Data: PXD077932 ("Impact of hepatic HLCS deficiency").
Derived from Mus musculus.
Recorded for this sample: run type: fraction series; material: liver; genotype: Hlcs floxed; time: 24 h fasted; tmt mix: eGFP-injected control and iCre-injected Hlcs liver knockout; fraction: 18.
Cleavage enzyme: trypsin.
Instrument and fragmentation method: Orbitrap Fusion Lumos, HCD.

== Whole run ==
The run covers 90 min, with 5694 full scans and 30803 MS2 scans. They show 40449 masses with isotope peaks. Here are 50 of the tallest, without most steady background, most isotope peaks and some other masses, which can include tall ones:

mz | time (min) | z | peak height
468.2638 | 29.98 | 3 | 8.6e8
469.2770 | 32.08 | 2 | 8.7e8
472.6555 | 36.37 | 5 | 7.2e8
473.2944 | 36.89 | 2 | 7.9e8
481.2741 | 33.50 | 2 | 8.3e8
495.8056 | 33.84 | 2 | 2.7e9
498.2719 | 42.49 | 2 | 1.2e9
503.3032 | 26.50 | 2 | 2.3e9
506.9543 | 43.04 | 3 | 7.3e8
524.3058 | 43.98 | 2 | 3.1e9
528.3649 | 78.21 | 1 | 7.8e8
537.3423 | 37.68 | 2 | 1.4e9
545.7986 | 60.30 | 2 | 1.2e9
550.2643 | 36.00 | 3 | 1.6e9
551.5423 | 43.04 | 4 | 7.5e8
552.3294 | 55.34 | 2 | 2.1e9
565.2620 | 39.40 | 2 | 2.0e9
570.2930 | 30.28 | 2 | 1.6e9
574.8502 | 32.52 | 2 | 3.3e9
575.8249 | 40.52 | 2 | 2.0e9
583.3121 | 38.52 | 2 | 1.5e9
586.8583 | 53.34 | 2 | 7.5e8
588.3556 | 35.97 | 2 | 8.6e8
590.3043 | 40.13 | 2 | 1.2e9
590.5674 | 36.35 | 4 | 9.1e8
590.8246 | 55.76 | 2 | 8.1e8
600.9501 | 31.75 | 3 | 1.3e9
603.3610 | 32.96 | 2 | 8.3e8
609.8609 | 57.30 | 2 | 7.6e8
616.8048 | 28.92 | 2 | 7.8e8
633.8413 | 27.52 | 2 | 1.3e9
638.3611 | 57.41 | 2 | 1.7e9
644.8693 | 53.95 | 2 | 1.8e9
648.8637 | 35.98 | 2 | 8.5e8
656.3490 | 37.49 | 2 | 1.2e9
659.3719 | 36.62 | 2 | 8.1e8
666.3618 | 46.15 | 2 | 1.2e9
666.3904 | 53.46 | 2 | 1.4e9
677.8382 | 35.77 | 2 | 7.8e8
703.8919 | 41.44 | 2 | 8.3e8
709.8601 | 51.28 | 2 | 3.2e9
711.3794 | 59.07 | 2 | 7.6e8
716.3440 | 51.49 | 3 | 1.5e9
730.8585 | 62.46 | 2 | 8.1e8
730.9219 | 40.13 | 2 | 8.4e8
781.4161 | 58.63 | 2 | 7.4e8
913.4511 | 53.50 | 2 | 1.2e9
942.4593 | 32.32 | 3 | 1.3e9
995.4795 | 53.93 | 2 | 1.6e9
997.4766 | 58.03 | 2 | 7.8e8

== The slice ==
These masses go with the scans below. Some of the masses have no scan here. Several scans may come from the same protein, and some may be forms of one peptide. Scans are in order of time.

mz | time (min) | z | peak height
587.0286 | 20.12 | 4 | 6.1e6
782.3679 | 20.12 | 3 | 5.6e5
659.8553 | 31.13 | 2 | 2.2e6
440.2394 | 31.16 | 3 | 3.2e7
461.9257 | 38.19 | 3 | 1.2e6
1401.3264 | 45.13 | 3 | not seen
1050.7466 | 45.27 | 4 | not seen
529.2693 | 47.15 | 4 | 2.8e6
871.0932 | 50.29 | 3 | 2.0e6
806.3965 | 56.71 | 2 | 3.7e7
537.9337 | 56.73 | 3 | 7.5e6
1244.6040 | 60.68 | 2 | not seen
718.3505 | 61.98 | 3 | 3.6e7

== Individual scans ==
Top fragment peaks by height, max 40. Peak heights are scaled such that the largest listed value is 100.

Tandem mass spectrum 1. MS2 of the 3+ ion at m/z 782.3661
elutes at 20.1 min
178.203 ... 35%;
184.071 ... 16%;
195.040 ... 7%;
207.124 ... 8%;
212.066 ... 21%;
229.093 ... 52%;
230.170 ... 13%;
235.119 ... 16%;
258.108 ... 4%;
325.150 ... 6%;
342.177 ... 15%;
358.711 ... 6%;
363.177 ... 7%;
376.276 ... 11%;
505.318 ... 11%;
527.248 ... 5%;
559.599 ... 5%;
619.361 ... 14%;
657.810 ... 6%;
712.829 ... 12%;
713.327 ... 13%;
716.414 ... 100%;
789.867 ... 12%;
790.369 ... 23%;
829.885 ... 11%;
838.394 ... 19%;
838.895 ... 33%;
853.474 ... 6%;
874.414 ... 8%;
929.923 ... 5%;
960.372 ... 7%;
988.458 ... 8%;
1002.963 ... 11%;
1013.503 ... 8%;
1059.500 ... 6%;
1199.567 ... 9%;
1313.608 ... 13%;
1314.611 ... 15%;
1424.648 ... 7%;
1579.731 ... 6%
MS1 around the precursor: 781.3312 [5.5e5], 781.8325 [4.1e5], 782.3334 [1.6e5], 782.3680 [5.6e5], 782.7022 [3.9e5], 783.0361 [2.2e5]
What it could be:
1. NNLGAEAPHQNGEC[Carbamidomethyl]HPNEK[TMT6plex] 99%
Peak labels:
internal PH-CO: 207.124
b2-NH3: 212.066
b2: 229.093
intact tag: 230.170
internal PH: 235.119
internal GAE: 258.108
b3-NH3: 325.150
b3: 342.177
y4++: 358.711
internal PHQ: 363.177
y1: 376.276
y2: 505.318
y3: 619.361
y10-NH3++: 712.829
y10-NH3++ iso1: 713.327
y4: 716.414
y11++: 789.867
y12-NH3++: 829.885
y12++: 838.394
y12++ iso1: 838.895
y5: 853.474
y14-NH3++: 929.923
y6: 1013.503
y8: 1199.567
y9: 1313.608
y9 iso1: 1314.611
y10-NH3: 1424.648

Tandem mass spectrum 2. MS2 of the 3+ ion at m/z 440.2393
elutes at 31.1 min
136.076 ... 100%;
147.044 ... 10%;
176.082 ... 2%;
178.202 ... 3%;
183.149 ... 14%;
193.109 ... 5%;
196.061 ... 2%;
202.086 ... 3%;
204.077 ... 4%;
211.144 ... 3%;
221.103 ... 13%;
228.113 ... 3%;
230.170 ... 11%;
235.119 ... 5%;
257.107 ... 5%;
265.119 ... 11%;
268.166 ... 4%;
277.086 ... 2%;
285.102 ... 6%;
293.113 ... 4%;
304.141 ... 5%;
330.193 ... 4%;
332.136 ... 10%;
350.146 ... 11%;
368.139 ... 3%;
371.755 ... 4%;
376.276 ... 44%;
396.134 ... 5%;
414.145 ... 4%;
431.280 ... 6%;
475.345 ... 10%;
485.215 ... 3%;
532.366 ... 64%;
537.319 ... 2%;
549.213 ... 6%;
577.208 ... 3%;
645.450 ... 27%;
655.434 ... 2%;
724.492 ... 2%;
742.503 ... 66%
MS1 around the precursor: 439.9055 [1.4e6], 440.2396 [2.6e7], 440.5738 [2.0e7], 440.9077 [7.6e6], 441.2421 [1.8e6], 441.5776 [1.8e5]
What it could be:
1. YEM[Oxidation]HPLGVK[TMT6plex] 90%
2. YEMH[Oxidation]PLGVK[TMT6plex] 5%
The peaks do not settle the modification site.
Peak labels for the first candidate:
imm(Y): 136.076
internal PL-CO: 183.149
internal PL: 211.144
intact tag: 230.170
internal HP: 235.119
internal M[Oxidation]H-CO: 257.107
a2: 265.119
internal PLG: 268.166
internal EM[Oxidation]: 277.086
internal M[Oxidation]H: 285.102
b2: 293.113
y5++: 371.755
y1: 376.276
internal EM[Oxidation]H-H2O: 396.134
internal EM[Oxidation]H: 414.145
y2: 475.345
y3: 532.366
a4: 549.213
b4: 577.208
y4: 645.450
y5: 742.503

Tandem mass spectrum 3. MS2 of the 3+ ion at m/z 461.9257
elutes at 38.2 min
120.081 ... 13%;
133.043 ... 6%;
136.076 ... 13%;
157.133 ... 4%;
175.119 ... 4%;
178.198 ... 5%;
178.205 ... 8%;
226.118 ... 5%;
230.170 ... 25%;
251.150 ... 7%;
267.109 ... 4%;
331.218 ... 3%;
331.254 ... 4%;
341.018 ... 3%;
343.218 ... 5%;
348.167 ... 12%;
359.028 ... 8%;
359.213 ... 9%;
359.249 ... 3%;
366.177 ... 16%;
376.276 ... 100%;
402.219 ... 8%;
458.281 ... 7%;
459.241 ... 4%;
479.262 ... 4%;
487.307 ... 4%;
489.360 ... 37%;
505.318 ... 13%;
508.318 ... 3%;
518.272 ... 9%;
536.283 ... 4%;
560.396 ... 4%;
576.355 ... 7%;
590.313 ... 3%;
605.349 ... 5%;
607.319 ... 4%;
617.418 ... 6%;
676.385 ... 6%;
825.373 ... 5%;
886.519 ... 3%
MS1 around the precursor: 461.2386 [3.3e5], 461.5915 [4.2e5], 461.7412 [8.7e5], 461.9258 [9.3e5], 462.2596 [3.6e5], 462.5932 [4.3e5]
What it could be:
1. EVHLGAC[Carbamidomethyl]GALK[TMT6plex] 99%
Peak labels:
imm(C(cam)): 133.043
intact tag: 230.170
internal HL: 251.150
b3-H2O: 348.167
y1-NH3: 359.249
b3: 366.177
y1: 376.276
b4: 479.262
y2: 489.360
b5-H2O: 518.272
b5: 536.283
y3: 560.396
b6: 607.319
y4: 617.418

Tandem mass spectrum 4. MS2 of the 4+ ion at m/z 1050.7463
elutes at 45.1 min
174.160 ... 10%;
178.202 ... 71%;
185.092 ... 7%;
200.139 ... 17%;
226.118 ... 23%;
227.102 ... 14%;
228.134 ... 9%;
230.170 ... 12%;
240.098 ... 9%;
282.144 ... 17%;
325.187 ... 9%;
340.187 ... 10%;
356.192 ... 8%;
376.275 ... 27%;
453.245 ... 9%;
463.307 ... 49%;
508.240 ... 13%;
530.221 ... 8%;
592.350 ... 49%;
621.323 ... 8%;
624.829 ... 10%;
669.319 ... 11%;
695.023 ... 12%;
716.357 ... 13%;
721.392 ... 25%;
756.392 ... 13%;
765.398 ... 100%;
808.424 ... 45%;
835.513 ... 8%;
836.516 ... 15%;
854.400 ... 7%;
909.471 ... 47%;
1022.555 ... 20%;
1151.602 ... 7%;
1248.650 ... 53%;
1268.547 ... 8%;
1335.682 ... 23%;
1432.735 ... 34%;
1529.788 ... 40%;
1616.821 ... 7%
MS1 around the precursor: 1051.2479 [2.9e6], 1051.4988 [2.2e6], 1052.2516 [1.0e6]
What it could be:
1. NIQQDNSEAGTQPQVQTDGQQTSQSPPSPELTSEESK[TMT6plex] 90%
Peak labels:
internal SP: 185.092
a2: 200.139
internal QP: 226.118
internal PE: 227.102
b2: 228.134
intact tag: 230.170
internal SPP: 282.144
internal PQV: 325.187
internal PEL: 340.187
b3: 356.192
y1: 376.275
internal QPQV: 453.245
y2: 463.307
internal PPSPE: 508.240
y3: 592.350
internal PPSPEL: 621.323
y9++: 624.829
internal PQVQTD: 669.319
y4: 721.392
y12-H2O++: 756.392
y12++: 765.398
y5: 808.424
y6: 909.471
y7: 1022.555
y8: 1151.602
y9: 1248.650
b12-H2O: 1268.547
y10: 1335.682
y11: 1432.735
y12: 1529.788
y13: 1616.821

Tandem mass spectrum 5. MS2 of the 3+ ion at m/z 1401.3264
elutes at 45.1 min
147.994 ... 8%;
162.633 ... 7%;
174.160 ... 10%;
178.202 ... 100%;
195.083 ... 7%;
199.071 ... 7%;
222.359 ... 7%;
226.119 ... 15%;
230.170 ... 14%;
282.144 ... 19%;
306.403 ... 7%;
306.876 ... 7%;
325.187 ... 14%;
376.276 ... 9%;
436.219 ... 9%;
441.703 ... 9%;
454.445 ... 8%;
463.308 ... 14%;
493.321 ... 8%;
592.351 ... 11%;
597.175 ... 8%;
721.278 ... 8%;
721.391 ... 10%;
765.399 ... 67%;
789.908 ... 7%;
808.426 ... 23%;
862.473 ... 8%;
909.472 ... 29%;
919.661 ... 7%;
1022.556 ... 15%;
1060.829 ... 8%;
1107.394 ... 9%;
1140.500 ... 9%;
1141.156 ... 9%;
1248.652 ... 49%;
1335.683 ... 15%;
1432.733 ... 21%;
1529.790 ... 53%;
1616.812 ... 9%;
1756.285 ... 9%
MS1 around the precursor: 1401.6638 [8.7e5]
Against scan 4, this peptide measures about 2.00 Da heavier. Recurring here: that scan's y6, y7, y9, y10, y11, y12, y12++ and y13.
What it could be:
1. [TMT6plex]-QQDNSEAGTQPQVQTDGQQTSQSPPSPELTSEESK[TMT6plex] 90%
Peak labels:
internal QP: 226.119
intact tag: 230.170
internal SPP: 282.144
internal PQV: 325.187
y1: 376.276
y2: 463.308
y3: 592.351
y4: 721.391
y12++: 765.399
y5: 808.426
y6: 909.472
y7: 1022.556
y9: 1248.652
y10: 1335.683
y11: 1432.733
y12: 1529.790
y13: 1616.812

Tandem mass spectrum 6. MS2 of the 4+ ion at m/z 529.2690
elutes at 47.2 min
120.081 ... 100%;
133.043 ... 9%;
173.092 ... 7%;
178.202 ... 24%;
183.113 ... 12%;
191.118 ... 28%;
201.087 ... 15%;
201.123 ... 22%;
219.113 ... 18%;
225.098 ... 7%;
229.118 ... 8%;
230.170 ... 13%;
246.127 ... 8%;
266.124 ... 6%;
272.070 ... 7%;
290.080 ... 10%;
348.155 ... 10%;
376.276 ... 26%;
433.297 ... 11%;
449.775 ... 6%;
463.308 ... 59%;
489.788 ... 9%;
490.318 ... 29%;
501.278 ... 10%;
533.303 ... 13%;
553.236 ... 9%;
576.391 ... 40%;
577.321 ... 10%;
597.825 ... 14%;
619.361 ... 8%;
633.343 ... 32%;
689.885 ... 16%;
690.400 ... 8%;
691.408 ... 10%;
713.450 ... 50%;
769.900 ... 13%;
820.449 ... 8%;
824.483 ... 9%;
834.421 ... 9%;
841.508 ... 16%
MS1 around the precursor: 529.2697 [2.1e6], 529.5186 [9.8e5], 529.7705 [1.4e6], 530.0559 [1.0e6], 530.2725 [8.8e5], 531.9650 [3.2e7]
What it could be:
1. FAEVEC[Carbamidomethyl]LAESHQHLSK[TMT6plex] 99%
Peak labels:
imm(F): 120.081
imm(C(cam)): 133.043
internal AE-CO: 173.092
internal LS-H2O: 183.113
a2: 191.118
internal AE: 201.087
internal LS: 201.123
b2: 219.113
internal SH: 225.098
internal EV: 229.118
intact tag: 230.170
internal HQ: 266.124
internal EC[Carbamidomethyl]-H2O: 272.070
internal EC[Carbamidomethyl]: 290.080
b3: 348.155
y1: 376.276
y2: 463.308
y6++: 489.788
y7++: 533.303
y3: 576.391
y8++: 597.825
y9++: 633.343
y10++: 689.885
y4: 713.450
y11++: 769.900
y5-NH3: 824.483
y12++: 834.421
y5: 841.508

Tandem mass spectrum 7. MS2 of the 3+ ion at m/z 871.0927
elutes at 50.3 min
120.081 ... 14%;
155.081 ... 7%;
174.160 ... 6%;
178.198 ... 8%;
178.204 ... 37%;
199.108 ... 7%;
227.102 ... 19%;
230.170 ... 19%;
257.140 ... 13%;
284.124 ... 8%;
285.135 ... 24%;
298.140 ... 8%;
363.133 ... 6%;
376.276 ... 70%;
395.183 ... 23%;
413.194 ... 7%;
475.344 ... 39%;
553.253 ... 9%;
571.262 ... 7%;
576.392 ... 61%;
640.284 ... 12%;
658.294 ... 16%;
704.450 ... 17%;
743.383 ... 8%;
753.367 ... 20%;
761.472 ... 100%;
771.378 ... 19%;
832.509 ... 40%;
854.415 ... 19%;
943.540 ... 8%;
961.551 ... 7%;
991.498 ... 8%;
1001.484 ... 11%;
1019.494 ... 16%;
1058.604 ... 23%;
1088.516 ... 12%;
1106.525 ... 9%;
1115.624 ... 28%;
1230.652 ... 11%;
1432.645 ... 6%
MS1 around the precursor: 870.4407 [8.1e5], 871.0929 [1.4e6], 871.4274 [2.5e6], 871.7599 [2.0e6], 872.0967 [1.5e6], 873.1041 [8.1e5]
What it could be:
1. HFQGTSITFSM[Oxidation]QDGPEAGQTVK[TMT6plex] 99%
Peak labels:
imm(F): 120.081
internal GP: 155.081
internal PE-CO: 199.108
internal PE: 227.102
intact tag: 230.170
a2: 257.140
internal GPE: 284.124
b2: 285.135
internal PEA: 298.140
internal SM[Oxidation]Q: 363.133
y1: 376.276
b3-H2O: 395.183
b3: 413.194
y2: 475.344
b5-H2O: 553.253
b5: 571.262
y3: 576.392
b6-H2O: 640.284
b6: 658.294
y4: 704.450
a7: 743.383
y5: 761.472
b7: 771.378
y6: 832.509
b8-H2O: 854.415
y7-H2O: 943.540
y7: 961.551
a9: 991.498
b9-H2O: 1001.484
b9: 1019.494
y8: 1058.604
b10-H2O: 1088.516
b10: 1106.525
y9: 1115.624
y10: 1230.652
b13-CH4SO: 1432.645

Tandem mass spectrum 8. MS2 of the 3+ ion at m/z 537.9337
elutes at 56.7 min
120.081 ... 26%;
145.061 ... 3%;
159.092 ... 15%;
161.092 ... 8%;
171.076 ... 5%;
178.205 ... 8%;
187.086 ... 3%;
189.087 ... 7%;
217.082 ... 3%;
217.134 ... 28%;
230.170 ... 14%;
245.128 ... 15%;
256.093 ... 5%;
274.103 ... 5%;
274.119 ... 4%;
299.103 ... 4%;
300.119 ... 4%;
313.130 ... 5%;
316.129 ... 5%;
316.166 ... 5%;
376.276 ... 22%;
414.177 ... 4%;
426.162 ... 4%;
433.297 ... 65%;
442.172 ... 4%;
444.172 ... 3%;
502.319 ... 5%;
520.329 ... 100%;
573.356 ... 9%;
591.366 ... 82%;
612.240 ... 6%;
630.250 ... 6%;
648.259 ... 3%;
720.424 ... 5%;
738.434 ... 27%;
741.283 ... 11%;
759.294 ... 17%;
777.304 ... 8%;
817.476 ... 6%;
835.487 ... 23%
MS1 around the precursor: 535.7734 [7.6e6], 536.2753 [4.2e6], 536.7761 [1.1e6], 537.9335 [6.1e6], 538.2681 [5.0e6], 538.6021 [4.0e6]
What it could be:
1. TSEGSWEPFASGK[TMT6plex] 99%
Peak labels:
imm(F): 120.081
internal GS: 145.061
imm(W): 159.092
a2: 161.092
b2-H2O: 171.076
b2: 189.087
internal SE: 217.082
internal PF-CO: 217.134
intact tag: 230.170
internal PF: 245.128
internal SEG-H2O: 256.093
internal SEG: 274.103
internal SW: 274.119
b3-H2O: 300.119
internal WE: 316.129
internal PFA: 316.166
y1: 376.276
y2: 433.297
b5-H2O: 444.172
y3-H2O: 502.319
y3: 520.329
y4-H2O: 573.356
y4: 591.366
b6-H2O: 630.250
b6: 648.259
y5-H2O: 720.424
y5: 738.434
b7-H2O: 759.294
b7: 777.304
y6-H2O: 817.476
y6: 835.487

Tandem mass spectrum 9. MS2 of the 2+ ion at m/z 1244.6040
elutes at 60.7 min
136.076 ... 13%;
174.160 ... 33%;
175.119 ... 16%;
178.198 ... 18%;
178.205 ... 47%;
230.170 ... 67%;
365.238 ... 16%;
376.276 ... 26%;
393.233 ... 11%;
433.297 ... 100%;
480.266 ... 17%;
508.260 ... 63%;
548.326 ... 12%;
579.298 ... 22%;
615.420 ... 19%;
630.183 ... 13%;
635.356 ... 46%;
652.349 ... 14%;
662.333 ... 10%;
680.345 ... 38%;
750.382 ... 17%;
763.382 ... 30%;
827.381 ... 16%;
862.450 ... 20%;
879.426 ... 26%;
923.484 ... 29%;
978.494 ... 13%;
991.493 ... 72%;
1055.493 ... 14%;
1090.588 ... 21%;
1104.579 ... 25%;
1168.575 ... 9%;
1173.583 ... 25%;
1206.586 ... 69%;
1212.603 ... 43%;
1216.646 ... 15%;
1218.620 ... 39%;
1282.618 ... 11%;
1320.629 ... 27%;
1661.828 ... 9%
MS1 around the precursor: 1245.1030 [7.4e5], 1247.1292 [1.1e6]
What it could be:
1. [TMT6plex]-YDATM[Oxidation]VEINPMVEDSDGK[TMT6plex] 99%
Peak labels:
imm(Y): 136.076
intact tag: 230.170
a1: 365.238
y1: 376.276
b1: 393.233
y2: 433.297
a2: 480.266
b2: 508.260
y3: 548.326
b3: 579.298
y4: 635.356
a4: 652.349
b4-H2O: 662.333
b4: 680.345
y5: 750.382
b5-CH4SO: 763.382
b5: 827.381
b6-CH4SO: 862.450
y6: 879.426
y7: 978.494
b7-CH4SO: 991.493
b7: 1055.493
b8-CH4SO: 1104.579
b8: 1168.575
y9: 1206.586
prec-CH4SO++: 1212.603
b9-CH4SO: 1218.620
b9: 1282.618
y10: 1320.629
y13: 1661.828

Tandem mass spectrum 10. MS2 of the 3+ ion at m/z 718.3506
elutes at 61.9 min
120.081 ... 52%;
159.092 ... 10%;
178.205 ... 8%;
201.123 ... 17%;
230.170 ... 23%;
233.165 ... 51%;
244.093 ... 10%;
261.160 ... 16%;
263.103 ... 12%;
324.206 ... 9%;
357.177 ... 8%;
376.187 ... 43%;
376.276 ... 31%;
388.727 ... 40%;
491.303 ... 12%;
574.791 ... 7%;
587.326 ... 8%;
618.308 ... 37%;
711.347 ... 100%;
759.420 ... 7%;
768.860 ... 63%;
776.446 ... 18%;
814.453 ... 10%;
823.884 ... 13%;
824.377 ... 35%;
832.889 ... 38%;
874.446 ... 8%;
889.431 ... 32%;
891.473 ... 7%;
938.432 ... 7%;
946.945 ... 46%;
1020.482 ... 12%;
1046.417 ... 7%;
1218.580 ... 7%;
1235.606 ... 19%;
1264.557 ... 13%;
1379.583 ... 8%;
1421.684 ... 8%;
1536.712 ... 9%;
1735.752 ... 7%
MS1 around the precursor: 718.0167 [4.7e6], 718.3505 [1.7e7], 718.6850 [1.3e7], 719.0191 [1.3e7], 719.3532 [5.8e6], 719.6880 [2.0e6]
What it could be:
1. IFDLQDWSQEDERDK[TMT6plex] 99%
Peak labels:
imm(F): 120.081
imm(W): 159.092
intact tag: 230.170
a2: 233.165
internal QD: 244.093
b2: 261.160
internal FD: 263.103
y3++: 324.206
internal DLQ: 357.177
b3: 376.187
y1: 376.276
y4++: 388.727
y2: 491.303
y7++: 574.791
y8++: 618.308
y9++: 711.347
y4-NH3: 759.420
y10++: 768.860
y4: 776.446
y11-H2O++: 823.884
y11-NH3++: 824.377
y11++: 832.889
y5-NH3: 874.446
y12++: 889.431
y5: 891.473
y13-NH3++: 938.432
y13++: 946.945
y14++: 1020.482
y8-NH3: 1218.580
y8: 1235.606
y9: 1421.684
y10: 1536.712

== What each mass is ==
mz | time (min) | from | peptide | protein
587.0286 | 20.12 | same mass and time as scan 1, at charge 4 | NNLGAEAPHQNGEC[Carbamidomethyl]HPNEK[TMT6plex] | Hsph1
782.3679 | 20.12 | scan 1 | NNLGAEAPHQNGEC[Carbamidomethyl]HPNEK[TMT6plex] | Hsph1
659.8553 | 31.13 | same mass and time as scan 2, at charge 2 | YEM[Oxidation]HPLGVK[TMT6plex] (site uncertain) | Bdh1
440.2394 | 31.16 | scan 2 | YEM[Oxidation]HPLGVK[TMT6plex] (site uncertain) | Bdh1
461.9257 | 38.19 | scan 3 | EVHLGAC[Carbamidomethyl]GALK[TMT6plex] | Ctnnd1
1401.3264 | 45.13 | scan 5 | [TMT6plex]-QQDNSEAGTQPQVQTDGQQTSQSPPSPELTSEESK[TMT6plex] | Hsph1
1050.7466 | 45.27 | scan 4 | NIQQDNSEAGTQPQVQTDGQQTSQSPPSPELTSEESK[TMT6plex] | Hsph1
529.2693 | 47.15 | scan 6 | FAEVEC[Carbamidomethyl]LAESHQHLSK[TMT6plex] | Chd4
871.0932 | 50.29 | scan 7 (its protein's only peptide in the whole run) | HFQGTSITFSM[Oxidation]QDGPEAGQTVK[TMT6plex] | Fhit (rests on one peptide)
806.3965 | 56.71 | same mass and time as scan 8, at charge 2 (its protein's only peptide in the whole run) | TSEGSWEPFASGK[TMT6plex] | Ttr (rests on one peptide)
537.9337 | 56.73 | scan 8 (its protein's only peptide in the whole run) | TSEGSWEPFASGK[TMT6plex] | Ttr (rests on one peptide)
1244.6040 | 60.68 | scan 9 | [TMT6plex]-YDATM[Oxidation]VEINPMVEDSDGK[TMT6plex] | Sucla2
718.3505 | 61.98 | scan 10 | IFDLQDWSQEDERDK[TMT6plex] | Sucla2

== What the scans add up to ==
- Scans 1, 4 and 5: 3 peptides of Heat shock protein 105 kDa (Hsph1, Q61699). These scans cover residues 531-567 and 832-850 of its 858 residues.
- Scans 9 and 10: 2 peptides of Succinate--CoA ligase [ADP-forming] subunit beta, mitochondrial (Sucla2, Q9Z2I9). These scans cover residues 250-267 and 288-302 of its 463 residues.